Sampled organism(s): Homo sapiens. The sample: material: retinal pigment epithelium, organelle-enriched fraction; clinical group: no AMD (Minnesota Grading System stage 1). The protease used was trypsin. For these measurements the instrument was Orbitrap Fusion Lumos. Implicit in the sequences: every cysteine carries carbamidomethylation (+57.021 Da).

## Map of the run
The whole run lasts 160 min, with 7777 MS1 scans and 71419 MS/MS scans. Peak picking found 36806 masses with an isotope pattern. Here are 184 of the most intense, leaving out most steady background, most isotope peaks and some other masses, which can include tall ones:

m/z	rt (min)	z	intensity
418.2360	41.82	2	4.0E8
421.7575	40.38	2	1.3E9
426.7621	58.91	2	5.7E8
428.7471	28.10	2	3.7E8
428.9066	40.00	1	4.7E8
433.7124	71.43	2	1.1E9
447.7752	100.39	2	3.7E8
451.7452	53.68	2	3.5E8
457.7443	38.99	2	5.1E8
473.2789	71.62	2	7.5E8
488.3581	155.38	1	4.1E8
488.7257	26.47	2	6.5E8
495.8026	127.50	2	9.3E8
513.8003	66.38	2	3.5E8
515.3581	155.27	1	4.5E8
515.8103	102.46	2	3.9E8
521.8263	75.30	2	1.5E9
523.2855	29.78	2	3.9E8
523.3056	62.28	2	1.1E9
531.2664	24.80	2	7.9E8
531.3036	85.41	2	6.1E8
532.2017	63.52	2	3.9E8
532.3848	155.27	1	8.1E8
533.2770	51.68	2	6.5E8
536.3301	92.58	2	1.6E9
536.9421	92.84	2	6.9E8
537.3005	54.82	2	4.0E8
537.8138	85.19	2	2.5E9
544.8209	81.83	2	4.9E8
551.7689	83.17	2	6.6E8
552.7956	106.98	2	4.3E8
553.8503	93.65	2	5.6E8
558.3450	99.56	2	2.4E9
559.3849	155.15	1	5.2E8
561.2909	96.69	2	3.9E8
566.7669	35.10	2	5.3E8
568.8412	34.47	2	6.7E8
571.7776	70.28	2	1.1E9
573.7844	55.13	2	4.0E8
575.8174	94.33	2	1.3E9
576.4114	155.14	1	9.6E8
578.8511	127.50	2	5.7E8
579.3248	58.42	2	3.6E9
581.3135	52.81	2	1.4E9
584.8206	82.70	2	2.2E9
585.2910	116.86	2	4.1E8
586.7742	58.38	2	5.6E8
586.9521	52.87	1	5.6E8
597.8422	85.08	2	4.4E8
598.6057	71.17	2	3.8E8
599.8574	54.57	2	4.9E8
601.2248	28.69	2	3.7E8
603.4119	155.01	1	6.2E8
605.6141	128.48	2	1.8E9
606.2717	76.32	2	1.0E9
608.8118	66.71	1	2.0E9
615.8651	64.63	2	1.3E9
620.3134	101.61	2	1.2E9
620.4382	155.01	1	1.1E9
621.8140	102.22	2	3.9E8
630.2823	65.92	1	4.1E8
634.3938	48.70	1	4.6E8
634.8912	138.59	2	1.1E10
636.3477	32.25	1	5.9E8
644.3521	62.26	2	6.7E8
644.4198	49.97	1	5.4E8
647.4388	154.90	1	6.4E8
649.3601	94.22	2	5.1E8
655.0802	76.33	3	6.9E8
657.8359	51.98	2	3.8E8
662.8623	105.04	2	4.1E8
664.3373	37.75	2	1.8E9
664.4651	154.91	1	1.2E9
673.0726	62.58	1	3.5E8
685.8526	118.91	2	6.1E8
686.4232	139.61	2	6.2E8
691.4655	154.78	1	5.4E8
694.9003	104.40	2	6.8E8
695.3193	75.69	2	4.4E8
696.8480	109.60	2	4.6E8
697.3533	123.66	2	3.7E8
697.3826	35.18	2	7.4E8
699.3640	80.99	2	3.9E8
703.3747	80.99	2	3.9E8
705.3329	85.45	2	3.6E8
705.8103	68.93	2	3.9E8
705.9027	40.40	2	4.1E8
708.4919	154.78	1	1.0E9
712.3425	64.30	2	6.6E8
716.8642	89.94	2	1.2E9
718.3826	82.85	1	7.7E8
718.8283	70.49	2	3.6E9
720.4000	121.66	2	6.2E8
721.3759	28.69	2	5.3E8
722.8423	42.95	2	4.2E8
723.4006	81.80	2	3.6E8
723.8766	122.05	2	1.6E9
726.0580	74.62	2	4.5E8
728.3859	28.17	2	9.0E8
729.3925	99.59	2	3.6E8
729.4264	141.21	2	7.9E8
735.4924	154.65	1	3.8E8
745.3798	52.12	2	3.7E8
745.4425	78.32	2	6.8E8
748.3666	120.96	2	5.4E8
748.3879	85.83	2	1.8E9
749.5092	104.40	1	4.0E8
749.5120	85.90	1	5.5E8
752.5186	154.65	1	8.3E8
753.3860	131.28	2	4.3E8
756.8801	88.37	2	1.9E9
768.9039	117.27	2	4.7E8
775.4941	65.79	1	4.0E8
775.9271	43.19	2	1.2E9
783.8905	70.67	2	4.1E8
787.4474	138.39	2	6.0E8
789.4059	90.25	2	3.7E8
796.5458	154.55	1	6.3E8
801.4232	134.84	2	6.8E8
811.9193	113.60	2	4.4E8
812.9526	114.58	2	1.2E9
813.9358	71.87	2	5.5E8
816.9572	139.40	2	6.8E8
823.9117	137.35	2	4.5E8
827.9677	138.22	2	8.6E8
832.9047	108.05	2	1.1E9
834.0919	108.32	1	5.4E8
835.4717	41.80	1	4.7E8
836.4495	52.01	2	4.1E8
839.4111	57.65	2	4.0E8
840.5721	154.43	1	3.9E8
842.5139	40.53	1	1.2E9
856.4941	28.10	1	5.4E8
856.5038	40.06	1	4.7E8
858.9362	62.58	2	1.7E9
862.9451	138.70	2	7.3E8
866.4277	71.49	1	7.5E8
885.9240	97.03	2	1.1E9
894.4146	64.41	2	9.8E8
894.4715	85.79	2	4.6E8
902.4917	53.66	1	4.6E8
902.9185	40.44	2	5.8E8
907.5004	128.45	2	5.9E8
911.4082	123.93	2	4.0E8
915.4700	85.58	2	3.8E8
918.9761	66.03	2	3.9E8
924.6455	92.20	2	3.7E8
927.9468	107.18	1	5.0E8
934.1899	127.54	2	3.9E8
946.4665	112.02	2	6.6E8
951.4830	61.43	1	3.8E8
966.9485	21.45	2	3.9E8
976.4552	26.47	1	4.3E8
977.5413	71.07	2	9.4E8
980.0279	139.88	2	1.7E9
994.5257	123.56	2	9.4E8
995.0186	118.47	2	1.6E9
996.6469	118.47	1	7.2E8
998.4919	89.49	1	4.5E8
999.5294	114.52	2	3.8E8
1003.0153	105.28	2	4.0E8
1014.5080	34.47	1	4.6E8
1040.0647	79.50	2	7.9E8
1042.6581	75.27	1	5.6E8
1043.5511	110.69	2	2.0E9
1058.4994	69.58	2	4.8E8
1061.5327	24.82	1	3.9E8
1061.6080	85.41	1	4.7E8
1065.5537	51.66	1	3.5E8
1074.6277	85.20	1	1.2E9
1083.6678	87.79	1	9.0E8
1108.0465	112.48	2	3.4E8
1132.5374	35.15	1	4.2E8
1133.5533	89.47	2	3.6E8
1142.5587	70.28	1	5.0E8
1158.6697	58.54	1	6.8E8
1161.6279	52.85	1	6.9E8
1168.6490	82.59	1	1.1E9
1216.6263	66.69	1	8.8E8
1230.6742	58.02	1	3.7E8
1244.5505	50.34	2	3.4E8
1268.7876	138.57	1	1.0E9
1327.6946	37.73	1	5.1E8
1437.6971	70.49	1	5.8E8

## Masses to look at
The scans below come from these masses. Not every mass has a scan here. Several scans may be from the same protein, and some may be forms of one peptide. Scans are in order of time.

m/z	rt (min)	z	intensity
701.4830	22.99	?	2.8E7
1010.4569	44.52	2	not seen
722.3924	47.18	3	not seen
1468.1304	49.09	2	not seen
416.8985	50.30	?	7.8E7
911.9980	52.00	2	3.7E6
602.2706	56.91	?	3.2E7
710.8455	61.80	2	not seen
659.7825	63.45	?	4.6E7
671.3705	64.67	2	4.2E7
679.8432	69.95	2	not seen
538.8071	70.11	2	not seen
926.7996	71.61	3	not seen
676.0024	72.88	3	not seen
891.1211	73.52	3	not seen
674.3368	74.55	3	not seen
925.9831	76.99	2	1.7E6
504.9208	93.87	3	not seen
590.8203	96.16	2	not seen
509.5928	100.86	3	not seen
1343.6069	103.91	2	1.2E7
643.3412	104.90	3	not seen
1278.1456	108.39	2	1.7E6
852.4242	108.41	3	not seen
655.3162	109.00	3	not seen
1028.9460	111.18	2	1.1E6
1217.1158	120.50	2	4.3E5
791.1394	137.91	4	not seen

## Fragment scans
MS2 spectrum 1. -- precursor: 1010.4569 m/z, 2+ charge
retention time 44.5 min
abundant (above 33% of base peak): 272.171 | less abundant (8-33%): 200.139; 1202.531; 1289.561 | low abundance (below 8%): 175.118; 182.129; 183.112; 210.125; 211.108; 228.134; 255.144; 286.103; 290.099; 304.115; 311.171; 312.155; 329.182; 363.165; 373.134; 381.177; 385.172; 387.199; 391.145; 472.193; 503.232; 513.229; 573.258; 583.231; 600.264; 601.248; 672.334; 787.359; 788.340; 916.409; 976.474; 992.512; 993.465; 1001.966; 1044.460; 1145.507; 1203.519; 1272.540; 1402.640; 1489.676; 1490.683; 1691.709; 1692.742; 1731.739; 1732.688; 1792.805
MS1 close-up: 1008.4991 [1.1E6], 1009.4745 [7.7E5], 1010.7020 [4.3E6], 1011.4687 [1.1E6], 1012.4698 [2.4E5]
Rank 1: QVTSN(+0.98)SLSGTQEDGLDDPR
P(correct): 95%
Lower-ranked matches: none
Protein: Alpha-2-macroglobulin receptor-associated protein (LRPAP1, P30533)
Annotation:
* 175.12 = y1
* 200.14 = a2
* 210.13 = b2-H2O
* 211.11 = b2-NH3
* 228.13 = b2
* 255.14 = y2-NH3
* 272.17 = y2
* 286.10 = internal TSN(+0.98)-H2O
* 290.10 = internal SN(+0.98)S
* 304.12 = internal TSN(+0.98)
* 311.17 = b3-H2O
* 312.16 = b3-NH3
* 329.18 = b3
* 373.13 = internal QED
* 387.20 = y3
* 391.15 = internal TSN(+0.98)S
* 513.23 = b5-H2O
* 573.26 = y10++
* 600.26 = b6-H2O
* 601.25 = b6-NH3
* 672.33 = y6
* 787.36 = y7
* 916.41 = y8
* 1044.46 = y9
* 1145.51 = y10
* 1202.53 = y11
* 1272.54 = y12-NH3
* 1289.56 = y12
* 1402.64 = y13
* 1489.68 = y14
* 1490.68 = y14 13C

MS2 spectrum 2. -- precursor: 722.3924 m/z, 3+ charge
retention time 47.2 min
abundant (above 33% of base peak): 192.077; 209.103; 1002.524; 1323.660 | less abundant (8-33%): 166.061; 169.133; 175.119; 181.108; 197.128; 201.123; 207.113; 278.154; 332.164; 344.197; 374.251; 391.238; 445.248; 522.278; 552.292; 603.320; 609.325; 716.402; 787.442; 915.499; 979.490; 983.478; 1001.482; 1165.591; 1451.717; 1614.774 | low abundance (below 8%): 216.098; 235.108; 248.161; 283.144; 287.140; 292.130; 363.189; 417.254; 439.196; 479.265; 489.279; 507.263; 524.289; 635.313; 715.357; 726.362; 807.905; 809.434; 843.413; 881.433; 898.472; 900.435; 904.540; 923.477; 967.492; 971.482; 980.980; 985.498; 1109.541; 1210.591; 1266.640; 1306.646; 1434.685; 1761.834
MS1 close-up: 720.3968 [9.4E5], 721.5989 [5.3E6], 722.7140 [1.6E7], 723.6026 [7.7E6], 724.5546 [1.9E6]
Rank 1: unassigned
Several fragments fit a peptide of similar m/z: AHPVFYQGTYSQALNDAKR, 3+, precursor 722.69. Ions: y1 175.12, b2 209.10, y3 374.25, y4 489.28, b5 552.29, y5 603.32, b6 715.36, y6 716.40, y7 787.44, b7 843.41, b8 900.44, y8 915.50, b9 1001.48, y10 1165.59, y11 1266.64, y12 1323.66, y13 1451.72

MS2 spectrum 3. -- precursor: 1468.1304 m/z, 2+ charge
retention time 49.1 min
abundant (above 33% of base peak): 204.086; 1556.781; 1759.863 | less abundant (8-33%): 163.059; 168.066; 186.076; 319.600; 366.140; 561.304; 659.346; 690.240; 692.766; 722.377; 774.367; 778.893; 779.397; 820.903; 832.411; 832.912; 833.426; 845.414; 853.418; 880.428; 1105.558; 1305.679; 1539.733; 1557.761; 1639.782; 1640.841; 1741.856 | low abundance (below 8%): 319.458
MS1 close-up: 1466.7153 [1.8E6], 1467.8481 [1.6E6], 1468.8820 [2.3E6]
Rank 1: N(+1378.48)HSIFLADINQER
P(correct): 90%
Lower-ranked matches: none
Protein: Palmitoyl-protein thioesterase 1 (PPT1, P50897)
Annotation:
* 168.07 = HexNAc-2H2O oxonium
* 186.08 = HexNAc-H2O oxonium
* 204.09 = HexNAc oxonium
* 366.14 = HexHexNAc oxonium
* 659.35 = y5
* 774.37 = y6
* 778.89 = Y0++
* 779.40 = Y0++ 13C
* 845.41 = y7
* 880.43 = b8-H2O
* 1105.56 = y9
* 1305.68 = y11
* 1556.78 = Y0
* 1759.86 = Y1

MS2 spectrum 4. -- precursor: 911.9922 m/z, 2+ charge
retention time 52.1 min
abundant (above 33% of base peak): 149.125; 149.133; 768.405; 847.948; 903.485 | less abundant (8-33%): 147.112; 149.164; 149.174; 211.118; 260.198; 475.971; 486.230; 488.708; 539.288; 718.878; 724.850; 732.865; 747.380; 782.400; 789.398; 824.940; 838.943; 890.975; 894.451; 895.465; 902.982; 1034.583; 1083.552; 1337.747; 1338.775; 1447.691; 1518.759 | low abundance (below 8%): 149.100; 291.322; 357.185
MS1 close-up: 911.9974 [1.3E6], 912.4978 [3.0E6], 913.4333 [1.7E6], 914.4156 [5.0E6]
Rank 1: AREEFRPTIYSNVIK
P(correct): 90%
Lower-ranked matches: none
Protein: Guanine nucleotide-binding protein subunit alpha-13 (GNA13, Q14344)
Annotation:
* 147.11 = y1
* 211.12 = b2-NH3
* 260.20 = y2
* 357.19 = b3
* 486.23 = b4
* 732.87 = b12++
* 782.40 = b13++
* 789.40 = b6
* 838.94 = b14++
* 902.98 = parent-H2O++
* 903.49 = parent-NH3++
* 1034.58 = y9
* 1083.55 = b9-NH3
* 1337.75 = y11
* 1447.69 = b12-NH3

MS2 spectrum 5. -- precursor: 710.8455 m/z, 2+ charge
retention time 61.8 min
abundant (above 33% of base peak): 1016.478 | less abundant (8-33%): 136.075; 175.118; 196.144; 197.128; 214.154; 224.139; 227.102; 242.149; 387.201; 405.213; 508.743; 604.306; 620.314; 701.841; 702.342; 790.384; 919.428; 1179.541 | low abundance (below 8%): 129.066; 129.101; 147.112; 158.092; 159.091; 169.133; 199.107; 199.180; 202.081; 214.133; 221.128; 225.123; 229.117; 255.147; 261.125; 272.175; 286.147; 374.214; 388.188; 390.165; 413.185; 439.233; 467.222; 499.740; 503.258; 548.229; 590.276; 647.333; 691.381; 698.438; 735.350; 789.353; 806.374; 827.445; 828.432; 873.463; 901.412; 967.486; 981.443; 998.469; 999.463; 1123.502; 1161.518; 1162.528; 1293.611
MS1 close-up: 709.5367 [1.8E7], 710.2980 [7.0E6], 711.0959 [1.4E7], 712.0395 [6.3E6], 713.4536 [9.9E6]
Rank 1: QLYPEWTEAQR
P(correct): 99%
Lower-ranked matches: none
Protein: Melanocyte protein PMEL (PMEL, P40967)
Annotation:
* 136.08 = Y immonium
* 158.09 = y1-NH3
* 159.09 = W immonium
* 175.12 = y1
* 199.11 = internal PE-CO
* 214.15 = a2
* 224.14 = b2-H2O
* 225.12 = b2-NH3
* 227.10 = internal PE
* 242.15 = b2
* 261.13 = internal YP
* 286.15 = y2-NH3
* 374.21 = y3
* 387.20 = b3-H2O
* 388.19 = b3-NH3
* 390.17 = internal YPE
* 405.21 = b3
* 413.19 = internal PEW
* 499.74 = y8-H2O++
* 503.26 = y4
* 508.74 = y8++
* 590.28 = y9++
* 604.31 = y5
* 701.84 = parent-H2O++
* 702.34 = parent-H2O++ 13C
* 790.38 = y6
* 901.41 = b7-NH3
* 919.43 = y7
* 998.47 = y8-H2O
* 1016.48 = y8
* 1179.54 = y9

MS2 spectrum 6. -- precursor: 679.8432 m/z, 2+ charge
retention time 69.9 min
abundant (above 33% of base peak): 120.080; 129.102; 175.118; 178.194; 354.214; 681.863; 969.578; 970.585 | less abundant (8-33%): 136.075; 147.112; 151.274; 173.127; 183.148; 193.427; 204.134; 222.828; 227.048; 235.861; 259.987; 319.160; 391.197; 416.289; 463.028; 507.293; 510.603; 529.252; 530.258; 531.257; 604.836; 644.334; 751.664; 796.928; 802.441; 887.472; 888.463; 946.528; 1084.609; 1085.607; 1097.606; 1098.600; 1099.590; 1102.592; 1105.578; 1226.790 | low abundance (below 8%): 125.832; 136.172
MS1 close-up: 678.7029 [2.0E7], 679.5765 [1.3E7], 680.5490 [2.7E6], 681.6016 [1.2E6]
Rank 1: no reliable match

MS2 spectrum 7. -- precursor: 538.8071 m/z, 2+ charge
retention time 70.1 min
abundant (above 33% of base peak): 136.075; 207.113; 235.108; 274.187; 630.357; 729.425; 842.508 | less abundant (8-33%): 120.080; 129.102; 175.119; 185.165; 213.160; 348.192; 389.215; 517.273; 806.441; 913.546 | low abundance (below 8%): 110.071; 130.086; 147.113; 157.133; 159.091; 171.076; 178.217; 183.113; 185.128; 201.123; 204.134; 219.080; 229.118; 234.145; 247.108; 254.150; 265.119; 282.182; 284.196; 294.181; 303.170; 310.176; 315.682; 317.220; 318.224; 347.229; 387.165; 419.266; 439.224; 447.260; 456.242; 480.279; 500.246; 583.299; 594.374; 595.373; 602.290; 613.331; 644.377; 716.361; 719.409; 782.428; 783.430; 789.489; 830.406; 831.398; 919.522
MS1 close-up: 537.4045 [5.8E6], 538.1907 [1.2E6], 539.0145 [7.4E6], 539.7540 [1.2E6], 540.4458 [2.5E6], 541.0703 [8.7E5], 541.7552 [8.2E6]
Rank 1: YALVLQDVR
P(correct): 99%
Lower-ranked matches: none
Protein: VPS10 domain-containing receptor SorCS2 (SORCS2, Q96PQ0)
Annotation:
* 136.08 = Y immonium
* 157.13 = internal AL-CO
* 175.12 = y1
* 185.13 = internal AL
* 185.17 = internal LV-CO
* 207.11 = a2
* 213.16 = internal LV
* 235.11 = b2
* 274.19 = y2
* 284.20 = internal ALV
* 315.68 = y5++
* 348.19 = b3
* 389.22 = y3
* 419.27 = a4
* 447.26 = b4
* 456.24 = internal VLQD
* 500.25 = y4-NH3
* 517.27 = y4
* 613.33 = y5-NH3
* 630.36 = y5
* 729.43 = y6
* 842.51 = y7
* 913.55 = y8

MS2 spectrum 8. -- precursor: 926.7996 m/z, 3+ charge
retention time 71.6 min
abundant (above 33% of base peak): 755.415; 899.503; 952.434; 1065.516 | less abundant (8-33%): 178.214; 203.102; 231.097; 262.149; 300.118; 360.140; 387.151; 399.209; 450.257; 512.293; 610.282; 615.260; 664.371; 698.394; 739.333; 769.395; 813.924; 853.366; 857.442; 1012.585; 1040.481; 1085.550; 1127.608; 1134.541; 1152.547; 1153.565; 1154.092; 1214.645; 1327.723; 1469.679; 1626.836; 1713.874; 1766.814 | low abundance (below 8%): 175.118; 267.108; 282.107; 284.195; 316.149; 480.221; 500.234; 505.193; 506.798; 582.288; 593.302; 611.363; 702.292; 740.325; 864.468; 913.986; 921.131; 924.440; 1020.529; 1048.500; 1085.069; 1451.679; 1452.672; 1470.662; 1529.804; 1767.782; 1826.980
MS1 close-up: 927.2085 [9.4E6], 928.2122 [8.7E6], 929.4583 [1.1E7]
Rank 1: no confident match

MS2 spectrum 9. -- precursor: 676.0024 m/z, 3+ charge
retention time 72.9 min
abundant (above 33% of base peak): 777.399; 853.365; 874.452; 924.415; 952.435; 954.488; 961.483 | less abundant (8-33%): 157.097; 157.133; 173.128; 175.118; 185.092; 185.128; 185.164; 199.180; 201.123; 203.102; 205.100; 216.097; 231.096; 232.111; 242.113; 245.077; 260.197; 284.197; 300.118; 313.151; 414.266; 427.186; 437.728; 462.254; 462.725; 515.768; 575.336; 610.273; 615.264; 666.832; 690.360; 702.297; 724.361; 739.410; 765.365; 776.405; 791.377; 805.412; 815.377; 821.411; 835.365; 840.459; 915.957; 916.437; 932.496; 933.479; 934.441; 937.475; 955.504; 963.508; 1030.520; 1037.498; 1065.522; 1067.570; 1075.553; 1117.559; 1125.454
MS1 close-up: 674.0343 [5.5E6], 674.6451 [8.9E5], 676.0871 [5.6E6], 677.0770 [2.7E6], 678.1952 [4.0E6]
Rank 1: TEEIHENVISPSDLSDIK
P(correct): 99%
Lower-ranked matches: none
Protein: Alpha-2-macroglobulin receptor-associated protein (LRPAP1, P30533)
Annotation:
* 203.10 = a2
* 231.10 = b2
* 260.20 = y2
* 300.12 = internal PSD
* 427.19 = b7++
* 437.73 = y8++
* 462.25 = y4
* 575.34 = y5
* 610.27 = b5
* 615.26 = internal PSDLSD
* 690.36 = y6
* 777.40 = y7
* 835.37 = b7-H2O
* 853.37 = b7
* 874.45 = y8
* 934.44 = b8-H2O
* 952.44 = b8
* 961.48 = y9
* 1065.52 = b9

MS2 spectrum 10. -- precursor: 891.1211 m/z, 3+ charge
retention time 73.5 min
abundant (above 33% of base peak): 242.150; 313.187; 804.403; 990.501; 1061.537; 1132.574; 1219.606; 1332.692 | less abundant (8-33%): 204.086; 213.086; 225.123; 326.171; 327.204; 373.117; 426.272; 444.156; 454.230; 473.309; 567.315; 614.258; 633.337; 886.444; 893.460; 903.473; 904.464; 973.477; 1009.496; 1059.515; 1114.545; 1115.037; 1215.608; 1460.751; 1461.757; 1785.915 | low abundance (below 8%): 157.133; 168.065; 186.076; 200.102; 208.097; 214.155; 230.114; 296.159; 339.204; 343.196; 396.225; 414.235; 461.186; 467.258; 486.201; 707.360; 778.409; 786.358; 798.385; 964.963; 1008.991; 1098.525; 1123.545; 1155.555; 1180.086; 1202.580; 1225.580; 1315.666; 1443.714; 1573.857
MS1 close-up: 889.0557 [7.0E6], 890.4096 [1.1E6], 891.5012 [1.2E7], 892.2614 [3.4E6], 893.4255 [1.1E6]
Rank 1: IQALQTACPDLQLSAASVGNCPTKK
P(correct): 99%
Lower-ranked matches: none
Protein: Pericentriolar material 1 protein (PCM1, Q15154)
Annotation:
* 200.10 = internal QA
* 213.09 = internal PD
* 214.16 = a2
* 225.12 = b2-NH3
* 230.11 = internal QT
* 242.15 = b2
* 296.16 = b3-NH3
* 313.19 = b3
* 326.17 = internal PDL
* 327.20 = internal PTK
* 343.20 = internal LQT
* 373.12 = internal CPD
* 414.24 = internal ALQT
* 426.27 = b4
* 444.16 = internal ACPD
* 454.23 = internal PDLQ
* 473.31 = y4
* 486.20 = internal CPDL
* 567.32 = internal PDLQL
* 633.34 = y5
* 778.41 = y15-H2O++
* 804.40 = y7
* 886.44 = b8
* 893.46 = y17++
* 903.47 = y8
* 964.96 = y18-NH3++
* 973.48 = y18++
* 990.50 = y9
* 1008.99 = y19++
* 1009.50 = y19++ 13C
* 1059.52 = y20++
* 1061.54 = y10
* 1098.53 = b10
* 1115.04 = y21-NH3++
* 1123.55 = y21++
* 1132.57 = y11
* 1180.09 = y22++
* 1202.58 = y12-NH3
* 1215.61 = y23++
* 1219.61 = y12
* 1315.67 = y13-NH3
* 1332.69 = y13
* 1443.71 = y14-NH3
* 1460.75 = y14
* 1461.76 = y14 13C
* 1785.92 = y17

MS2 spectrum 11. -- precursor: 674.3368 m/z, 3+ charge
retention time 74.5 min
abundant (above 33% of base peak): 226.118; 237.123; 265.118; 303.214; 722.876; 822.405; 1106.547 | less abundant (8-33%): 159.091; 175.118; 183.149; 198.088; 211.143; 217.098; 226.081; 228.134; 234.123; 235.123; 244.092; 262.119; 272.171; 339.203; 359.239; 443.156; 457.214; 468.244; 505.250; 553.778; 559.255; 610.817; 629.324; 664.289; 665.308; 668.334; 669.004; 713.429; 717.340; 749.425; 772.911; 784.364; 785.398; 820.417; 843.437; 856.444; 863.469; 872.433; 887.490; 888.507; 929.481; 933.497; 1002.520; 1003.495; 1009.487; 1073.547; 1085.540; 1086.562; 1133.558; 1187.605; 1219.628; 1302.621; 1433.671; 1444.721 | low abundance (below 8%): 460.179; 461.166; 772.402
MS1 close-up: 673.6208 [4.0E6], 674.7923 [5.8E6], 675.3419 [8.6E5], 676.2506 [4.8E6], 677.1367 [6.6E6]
Rank 1: QDFSVPQLPHSSSHWLR
P(correct): 99%
Lower-ranked matches: none
Protein: Melanocyte protein PMEL (PMEL, P40967)
Annotation:
* 159.09 = W immonium
* 175.12 = y1
* 226.08 = b2-H2O
* 244.09 = b2
* 339.20 = internal PQL
* 460.18 = b4-H2O
* 461.17 = b4-NH3
* 505.25 = y8++
* 553.78 = y9++
* 559.26 = b5-H2O
* 668.33 = parent-H2O+++
* 722.88 = y12++
* 772.40 = y13++
* 784.36 = b7-H2O
* 785.40 = y6
* 872.43 = y7
* 1009.49 = y8
* 1106.55 = y9
* 1219.63 = y10
* 1444.72 = y12

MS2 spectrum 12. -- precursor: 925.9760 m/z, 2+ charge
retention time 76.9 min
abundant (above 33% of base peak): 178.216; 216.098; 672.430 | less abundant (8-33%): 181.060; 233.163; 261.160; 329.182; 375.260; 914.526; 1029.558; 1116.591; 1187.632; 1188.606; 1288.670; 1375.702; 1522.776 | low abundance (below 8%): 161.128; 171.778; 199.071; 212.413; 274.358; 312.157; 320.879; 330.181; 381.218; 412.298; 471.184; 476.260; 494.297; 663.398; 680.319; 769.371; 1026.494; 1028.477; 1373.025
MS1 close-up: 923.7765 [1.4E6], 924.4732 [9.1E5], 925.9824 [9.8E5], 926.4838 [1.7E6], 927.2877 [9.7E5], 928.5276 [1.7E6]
Rank 1: unidentified

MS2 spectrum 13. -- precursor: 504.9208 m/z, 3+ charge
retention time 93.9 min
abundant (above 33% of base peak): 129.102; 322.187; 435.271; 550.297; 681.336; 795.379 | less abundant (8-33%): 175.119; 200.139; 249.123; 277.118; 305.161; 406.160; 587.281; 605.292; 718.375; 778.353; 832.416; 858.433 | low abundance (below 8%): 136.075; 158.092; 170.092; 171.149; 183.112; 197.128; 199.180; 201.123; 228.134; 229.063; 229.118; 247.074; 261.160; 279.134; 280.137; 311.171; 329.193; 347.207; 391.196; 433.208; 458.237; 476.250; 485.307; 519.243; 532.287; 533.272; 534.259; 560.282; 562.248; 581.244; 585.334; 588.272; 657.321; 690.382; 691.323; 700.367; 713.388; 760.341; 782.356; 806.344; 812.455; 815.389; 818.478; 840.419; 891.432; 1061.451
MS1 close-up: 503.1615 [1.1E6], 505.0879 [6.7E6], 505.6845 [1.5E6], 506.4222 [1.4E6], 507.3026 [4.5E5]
Rank 1: AKFEELNMDLFR
P(correct): 95%
Lower-ranked matches: none
Protein: Endoplasmic reticulum chaperone BiP (HSPA5, P11021)
Annotation:
* 158.09 = y1-NH3
* 175.12 = y1
* 183.11 = b2-NH3
* 200.14 = b2
* 201.12 = internal DL-CO
* 228.13 = internal LN
* 229.12 = internal DL
* 247.07 = internal MD
* 249.12 = internal FE-CO
* 261.16 = internal LF
* 277.12 = internal FE
* 305.16 = y2-NH3
* 322.19 = y2
* 329.19 = b3-H2O
* 347.21 = b3
* 406.16 = internal FEE
* 435.27 = y3
* 458.24 = b4-H2O
* 476.25 = b4
* 519.24 = internal FEEL
* 532.29 = y4-H2O
* 533.27 = y4-NH3
* 550.30 = y4
* 587.28 = b5-H2O
* 605.29 = b5
* 681.34 = y5
* 690.38 = a6
* 700.37 = b6-H2O
* 718.38 = b6
* 778.35 = y6-NH3
* 795.38 = y6
* 815.39 = b7-NH3
* 832.42 = b7
* 891.43 = y7-NH3
* 1061.45 = b9-NH3

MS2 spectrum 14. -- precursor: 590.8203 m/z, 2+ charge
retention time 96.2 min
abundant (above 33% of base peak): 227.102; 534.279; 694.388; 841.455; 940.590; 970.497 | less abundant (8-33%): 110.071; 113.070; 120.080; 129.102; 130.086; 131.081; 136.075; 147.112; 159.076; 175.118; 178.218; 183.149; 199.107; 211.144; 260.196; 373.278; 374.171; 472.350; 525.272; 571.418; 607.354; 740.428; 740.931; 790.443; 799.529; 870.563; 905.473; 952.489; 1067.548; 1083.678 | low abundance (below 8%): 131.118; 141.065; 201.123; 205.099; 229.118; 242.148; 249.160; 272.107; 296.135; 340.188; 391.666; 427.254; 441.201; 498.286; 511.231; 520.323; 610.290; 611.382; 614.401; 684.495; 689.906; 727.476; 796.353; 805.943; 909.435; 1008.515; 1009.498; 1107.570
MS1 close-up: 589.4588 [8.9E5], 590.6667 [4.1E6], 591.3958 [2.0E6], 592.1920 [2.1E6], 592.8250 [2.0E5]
Rank 1: IPEFSSFVVR
P(correct): 99%
Lower-ranked matches: none
Protein: Aspartate--tRNA ligase, mitochondrial (DARS2, Q6PI48)
Annotation:
* 120.08 = F immonium
* 175.12 = y1
* 183.15 = a2
* 199.11 = internal PE-CO
* 211.14 = b2
* 227.10 = internal PE
* 340.19 = b3
* 374.17 = internal PEF
* 520.32 = y4
* 525.27 = y9-H2O++
* 534.28 = y9++
* 607.35 = y5
* 694.39 = y6
* 841.46 = y7
* 952.49 = y8-H2O
* 970.50 = y8
* 1067.55 = y9

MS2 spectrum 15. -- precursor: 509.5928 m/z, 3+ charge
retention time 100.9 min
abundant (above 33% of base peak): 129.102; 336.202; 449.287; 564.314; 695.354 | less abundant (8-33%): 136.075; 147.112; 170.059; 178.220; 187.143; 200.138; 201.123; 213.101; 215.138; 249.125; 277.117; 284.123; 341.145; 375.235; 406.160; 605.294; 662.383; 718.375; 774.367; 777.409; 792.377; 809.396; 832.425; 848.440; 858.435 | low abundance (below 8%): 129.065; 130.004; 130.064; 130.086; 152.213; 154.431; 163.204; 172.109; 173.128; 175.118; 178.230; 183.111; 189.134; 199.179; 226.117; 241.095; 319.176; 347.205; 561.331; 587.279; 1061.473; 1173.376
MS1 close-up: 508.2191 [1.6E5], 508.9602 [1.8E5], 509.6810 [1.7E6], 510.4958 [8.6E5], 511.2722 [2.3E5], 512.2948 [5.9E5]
Relative to scan 13, this peptide measures about 14.02 Da heavier. Recurring here: that scan's b2, b3, b5, b6 and b7. Shifted by that mass: scan 13's y1 to 189.13, y2 to 336.20, y3 to 449.29, y4 to 564.31, y5 to 695.35.
Rank 1: AKFEELNMDLFR(+14.02)
P(correct): 90%
Lower-ranked matches: none
Protein: Endoplasmic reticulum chaperone BiP (HSPA5, P11021)
Annotation:
* 172.11 = y1-NH3
* 183.11 = b2-NH3
* 189.13 = y1
* 200.14 = b2
* 249.13 = internal FE-CO
* 277.12 = internal FE
* 319.18 = y2-NH3
* 336.20 = y2
* 347.21 = b3
* 406.16 = internal FEE
* 449.29 = y3
* 564.31 = y4
* 587.28 = b5-H2O
* 605.29 = b5
* 695.35 = y5
* 718.38 = b6
* 792.38 = y6-NH3
* 809.40 = y6
* 832.43 = b7

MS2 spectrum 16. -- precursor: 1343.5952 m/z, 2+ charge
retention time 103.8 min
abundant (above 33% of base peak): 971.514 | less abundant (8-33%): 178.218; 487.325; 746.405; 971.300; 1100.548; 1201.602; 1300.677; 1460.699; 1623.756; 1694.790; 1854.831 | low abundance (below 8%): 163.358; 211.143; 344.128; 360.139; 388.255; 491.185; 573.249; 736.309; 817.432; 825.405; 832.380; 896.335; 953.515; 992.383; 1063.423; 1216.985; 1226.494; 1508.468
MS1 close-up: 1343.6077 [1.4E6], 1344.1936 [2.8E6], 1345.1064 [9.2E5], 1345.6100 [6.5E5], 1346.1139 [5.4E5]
Rank 1: MTEEPLMCAYCVTEPGAGSDVAGIK
P(correct): 99%
Lower-ranked matches: none
Protein: Medium-chain specific acyl-CoA dehydrogenase, mitochondrial (ACADM, P11310)
Annotation:
* 211.14 = internal PL
* 344.13 = b3-H2O
* 360.14 = internal TEE
* 388.26 = y4
* 487.33 = y5
* 491.19 = b4
* 573.25 = internal PLMCA
* 736.31 = internal PLMCAY
* 746.41 = y8
* 817.43 = y9
* 953.52 = y11-H2O
* 971.51 = y11
* 992.38 = b8
* 1063.42 = b9
* 1100.55 = y12
* 1201.60 = y13
* 1226.49 = b10
* 1300.68 = y14
* 1460.70 = y15
* 1623.76 = y16
* 1694.79 = y17
* 1854.83 = y18

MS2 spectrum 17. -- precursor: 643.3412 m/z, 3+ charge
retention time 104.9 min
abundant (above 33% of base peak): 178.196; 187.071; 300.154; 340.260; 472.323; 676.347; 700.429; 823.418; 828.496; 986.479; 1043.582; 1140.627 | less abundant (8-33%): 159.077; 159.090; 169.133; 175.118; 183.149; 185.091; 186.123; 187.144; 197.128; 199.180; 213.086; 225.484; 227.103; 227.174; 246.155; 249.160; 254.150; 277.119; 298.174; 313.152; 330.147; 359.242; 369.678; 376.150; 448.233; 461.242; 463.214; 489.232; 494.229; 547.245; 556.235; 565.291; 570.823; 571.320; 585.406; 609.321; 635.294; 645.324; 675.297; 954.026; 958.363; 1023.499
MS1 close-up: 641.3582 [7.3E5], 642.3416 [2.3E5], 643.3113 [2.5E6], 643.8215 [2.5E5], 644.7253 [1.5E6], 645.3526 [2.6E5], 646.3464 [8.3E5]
Rank 1: LGEPDYIPSQQDILLAR
P(correct): 99%
Lower-ranked matches: none
Protein: Guanine nucleotide-binding protein subunit alpha-13 (GNA13, Q14344)
Annotation:
* 175.12 = y1
* 246.16 = y2
* 298.17 = internal IPS
* 300.15 = b3
* 313.15 = internal PSQ
* 340.26 = internal ILL
* 359.24 = y3
* 376.15 = internal PDY
* 461.24 = internal YIPS
* 472.32 = y4
* 489.23 = internal PDYI
* 494.23 = b5-H2O
* 556.24 = internal PSQQD
* 570.82 = y10++
* 571.32 = y10++ 13C
* 585.41 = y5
* 675.30 = b6
* 700.43 = y6
* 828.50 = y7
* 1043.58 = y9
* 1140.63 = y10

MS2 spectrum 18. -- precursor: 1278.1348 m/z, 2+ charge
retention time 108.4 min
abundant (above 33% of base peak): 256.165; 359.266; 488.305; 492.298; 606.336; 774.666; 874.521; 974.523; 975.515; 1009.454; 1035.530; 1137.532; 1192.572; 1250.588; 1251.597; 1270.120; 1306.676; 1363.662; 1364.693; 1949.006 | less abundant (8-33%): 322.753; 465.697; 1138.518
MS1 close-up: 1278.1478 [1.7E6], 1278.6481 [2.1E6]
Rank 1: AAIVHNVDSDDLISMGSNDIEVLK
P(correct): 90%
Lower-ranked matches: none
Protein: E3 ubiquitin-protein ligase RNF13 (RNF13, O43567)
Annotation:
* 256.17 = b3
* 359.27 = y3
* 488.31 = y4
* 492.30 = b5
* 606.34 = b6
* 974.52 = y9
* 1137.53 = b11
* 1192.57 = y11
* 1250.59 = b12
* 1251.60 = b12 13C
* 1363.66 = b13

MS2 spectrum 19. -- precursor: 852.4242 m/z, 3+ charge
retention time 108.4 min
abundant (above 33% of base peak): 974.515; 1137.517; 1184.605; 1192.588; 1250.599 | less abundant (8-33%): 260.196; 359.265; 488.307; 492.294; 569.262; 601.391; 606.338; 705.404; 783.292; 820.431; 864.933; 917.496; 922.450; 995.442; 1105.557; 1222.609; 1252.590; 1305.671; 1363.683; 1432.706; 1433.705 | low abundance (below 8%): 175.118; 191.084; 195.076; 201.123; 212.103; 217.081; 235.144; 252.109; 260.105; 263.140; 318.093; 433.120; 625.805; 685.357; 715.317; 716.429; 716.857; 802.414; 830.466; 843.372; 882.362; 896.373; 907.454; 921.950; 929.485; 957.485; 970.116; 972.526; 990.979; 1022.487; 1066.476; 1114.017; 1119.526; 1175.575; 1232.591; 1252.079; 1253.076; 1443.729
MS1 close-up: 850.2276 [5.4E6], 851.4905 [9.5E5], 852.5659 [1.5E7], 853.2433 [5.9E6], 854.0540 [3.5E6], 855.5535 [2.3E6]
Same neutral mass as scan 18, in a different charge state and at about the same time. The peaks in common include that scan's b6, b11, b12, b13, y3, y4, y9 and y11.
Rank 1: AAIVHNVDSDDLISMGSNDIEVLK
P(correct): 99%
Lower-ranked matches: none
Protein: E3 ubiquitin-protein ligase RNF13 (RNF13, O43567)
Annotation:
* 201.12 = internal IS
* 252.11 = internal HN
* 260.20 = y2
* 318.09 = internal DSD
* 359.27 = y3
* 433.12 = internal DSDD
* 488.31 = y4
* 492.29 = b5
* 569.26 = b11++
* 601.39 = y5
* 606.34 = b6
* 625.81 = b12++
* 705.40 = b7
* 716.86 = b14-H2O++
* 802.41 = b8-H2O
* 820.43 = b8
* 830.47 = y7
* 907.45 = b9
* 917.50 = y8
* 957.49 = y9-NH3
* 974.52 = y9
* 1022.49 = b10
* 1105.56 = y10
* 1137.52 = b11
* 1192.59 = y11
* 1222.61 = a12
* 1232.59 = b12-H2O
* 1250.60 = b12
* 1305.67 = y12
* 1363.68 = b13
* 1432.71 = b14-H2O
* 1433.71 = b14-H2O 13C

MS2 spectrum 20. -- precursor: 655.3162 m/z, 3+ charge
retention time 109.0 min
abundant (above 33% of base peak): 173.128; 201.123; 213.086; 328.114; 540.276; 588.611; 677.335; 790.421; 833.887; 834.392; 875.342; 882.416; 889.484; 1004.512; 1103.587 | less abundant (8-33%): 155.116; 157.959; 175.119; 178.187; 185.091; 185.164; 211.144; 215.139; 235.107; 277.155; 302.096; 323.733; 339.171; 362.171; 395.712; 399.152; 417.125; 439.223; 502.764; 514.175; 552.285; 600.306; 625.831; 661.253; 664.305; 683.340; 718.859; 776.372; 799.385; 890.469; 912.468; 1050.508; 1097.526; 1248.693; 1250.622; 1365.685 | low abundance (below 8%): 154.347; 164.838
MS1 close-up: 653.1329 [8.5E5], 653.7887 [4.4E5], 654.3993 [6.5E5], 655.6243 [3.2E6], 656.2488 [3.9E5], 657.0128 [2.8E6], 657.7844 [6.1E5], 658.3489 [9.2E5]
Rank 1: LSPDDADFVDVLHTYTR
P(correct): 99%
Lower-ranked matches: none
Protein: Endothelial lipase (LIPG, Q9Y5X9)
Annotation:
* 173.13 = a2
* 175.12 = y1
* 185.09 = internal SP
* 201.12 = b2
* 213.09 = internal PD
* 302.10 = internal DDA
* 328.11 = internal PDD
* 339.17 = y5++
* 362.17 = internal DFV
* 395.71 = y6++
* 399.15 = internal PDDA
* 417.13 = internal DDAD
* 439.22 = y3
* 502.76 = y8++
* 514.18 = internal PDDAD
* 540.28 = y4
* 552.29 = y9++
* 588.61 = y15+++
* 625.83 = y10++
* 677.34 = y5
* 683.34 = y11++
* 718.86 = y12++
* 776.37 = y13++
* 790.42 = y6
* 833.89 = y14++
* 834.39 = y14++ 13C
* 882.42 = y15++
* 889.48 = y7
* 1004.51 = y8
* 1103.59 = y9
* 1365.69 = y11

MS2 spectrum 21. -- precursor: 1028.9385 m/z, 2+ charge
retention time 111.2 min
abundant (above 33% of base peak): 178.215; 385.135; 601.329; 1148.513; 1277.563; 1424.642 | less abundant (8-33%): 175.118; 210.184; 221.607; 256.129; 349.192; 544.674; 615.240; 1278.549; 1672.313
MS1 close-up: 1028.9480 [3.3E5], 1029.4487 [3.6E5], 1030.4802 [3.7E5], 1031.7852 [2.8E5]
Rank 1: (-17.03)-QTGDFTFECNCLPETVR
P(correct): 90%
Lower-ranked matches: none
Protein: Notch homolog 2 N-terminal-like protein A (NOTCH2NLA, Q7Z3S9) (or a close relative)
Annotation:
* 175.12 = y1
* 385.14 = b4
* 601.33 = y5
* 615.24 = b6-H2O
* 1148.51 = y9
* 1277.56 = y10
* 1424.64 = y11

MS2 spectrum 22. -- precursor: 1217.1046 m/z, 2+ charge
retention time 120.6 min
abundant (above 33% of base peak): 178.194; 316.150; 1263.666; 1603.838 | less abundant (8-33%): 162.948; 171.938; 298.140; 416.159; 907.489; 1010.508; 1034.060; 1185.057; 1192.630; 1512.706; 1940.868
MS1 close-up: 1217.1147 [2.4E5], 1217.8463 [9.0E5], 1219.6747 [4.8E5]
Rank 1: VTDVPCASPGSVAGLDLSQVTFGR
P(correct): 60%
Lower-ranked matches: other (40%)
Protein: Nyctalopin (NYX, Q9GZU5), if the peptide is right
Annotation:
* 298.14 = b3-H2O
* 316.15 = b3
* 416.16 = internal PCAS
* 907.49 = y8
* 1192.63 = y11
* 1263.67 = y12
* 1603.84 = y16

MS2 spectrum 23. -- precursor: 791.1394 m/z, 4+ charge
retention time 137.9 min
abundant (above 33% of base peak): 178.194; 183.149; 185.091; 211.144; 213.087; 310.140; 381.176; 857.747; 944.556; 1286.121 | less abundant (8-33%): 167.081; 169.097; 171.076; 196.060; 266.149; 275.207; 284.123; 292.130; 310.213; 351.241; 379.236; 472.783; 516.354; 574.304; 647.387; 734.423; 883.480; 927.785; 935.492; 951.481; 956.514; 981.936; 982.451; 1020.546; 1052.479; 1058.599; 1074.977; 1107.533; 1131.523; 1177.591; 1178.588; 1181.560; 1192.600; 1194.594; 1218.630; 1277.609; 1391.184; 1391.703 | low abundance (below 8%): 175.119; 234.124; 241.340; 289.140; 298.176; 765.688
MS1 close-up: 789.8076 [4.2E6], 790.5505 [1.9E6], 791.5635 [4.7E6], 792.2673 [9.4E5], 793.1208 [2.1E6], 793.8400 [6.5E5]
Rank 1: DPPAPLPLVIWHGMGDSCCNPLSMGAIKK
P(correct): 99%
Lower-ranked matches: none
Protein: Palmitoyl-protein thioesterase 1 (PPT1, P50897)
Annotation:
* 169.10 = internal PA
* 183.15 = internal PL-CO
* 185.09 = a2
* 211.14 = internal PL
* 213.09 = b2
* 266.15 = internal PPA
* 275.21 = y2
* 292.13 = b3-H2O
* 298.18 = internal PLS
* 310.14 = b3
* 310.21 = internal PLV
* 379.24 = internal PAPL
* 381.18 = b4
* 472.78 = y9++
* 516.35 = y5
* 647.39 = y6
* 734.42 = y7
* 857.75 = y23+++
* 927.79 = y25+++
* 944.56 = y9
* 951.48 = y26+++
* 981.94 = y18++
* 1052.48 = b19++
* 1058.60 = y10
* 1074.98 = y19++
* 1131.52 = y20++
* 1218.63 = y11
* 1277.61 = y23-NH3++
* 1286.12 = y23++
* 1391.18 = y25++

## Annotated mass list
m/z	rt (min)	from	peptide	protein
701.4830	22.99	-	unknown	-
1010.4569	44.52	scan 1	QVTSN(+0.98)SLSGTQEDGLDDPR	LRPAP1
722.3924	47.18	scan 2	unknown	-
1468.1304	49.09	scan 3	N(+1378.48)HSIFLADINQER	PPT1
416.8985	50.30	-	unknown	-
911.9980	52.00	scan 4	AREEFRPTIYSNVIK	GNA13
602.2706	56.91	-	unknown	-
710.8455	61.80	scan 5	QLYPEWTEAQR	PMEL
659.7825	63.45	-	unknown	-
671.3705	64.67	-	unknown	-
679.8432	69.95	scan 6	unknown	-
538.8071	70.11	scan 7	YALVLQDVR	SORCS2
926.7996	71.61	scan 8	unknown	-
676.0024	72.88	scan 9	TEEIHENVISPSDLSDIK	LRPAP1
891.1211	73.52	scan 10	IQALQTACPDLQLSAASVGNCPTKK	PCM1
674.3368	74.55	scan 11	QDFSVPQLPHSSSHWLR	PMEL
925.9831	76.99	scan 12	unknown	-
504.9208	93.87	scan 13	AKFEELNMDLFR	HSPA5
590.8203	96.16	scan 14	IPEFSSFVVR	DARS2
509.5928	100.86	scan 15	AKFEELNMDLFR(+14.02)	HSPA5
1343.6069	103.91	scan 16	MTEEPLMCAYCVTEPGAGSDVAGIK	ACADM
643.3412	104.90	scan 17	LGEPDYIPSQQDILLAR	GNA13
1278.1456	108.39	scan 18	AAIVHNVDSDDLISMGSNDIEVLK	RNF13
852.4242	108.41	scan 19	AAIVHNVDSDDLISMGSNDIEVLK	RNF13
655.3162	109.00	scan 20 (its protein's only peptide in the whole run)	LSPDDADFVDVLHTYTR	LIPG (rests on one peptide)
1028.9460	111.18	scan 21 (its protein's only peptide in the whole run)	(-17.03)-QTGDFTFECNCLPETVR	NOTCH2NLA (or a close relative) (rests on one peptide)
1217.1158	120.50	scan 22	VTDVPCASPGSVAGLDLSQVTFGR (uncertain)	NYX, if the peptide is right
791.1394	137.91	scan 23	DPPAPLPLVIWHGMGDSCCNPLSMGAIKK	PPT1

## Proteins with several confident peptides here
- Scans 1 and 9: 2 peptides of Alpha-2-macroglobulin receptor-associated protein (LRPAP1, P30533). These scans cover residues 132-150 and 196-213 of its 357 residues.
- Scans 3 and 23: 2 peptides of Palmitoyl-protein thioesterase 1 (PPT1, P50897). These scans cover residues 28-56 and 197-209 of its 306 residues.
- Scans 4 and 17: 2 peptides of Guanine nucleotide-binding protein subunit alpha-13 (GNA13, Q14344). These scans cover residues 80-94 and 184-200 of its 377 residues.
- Scans 5 and 11: 2 peptides of Melanocyte protein PMEL (PMEL, P40967). These scans cover residues 47-57 and 623-639 of its 661 residues.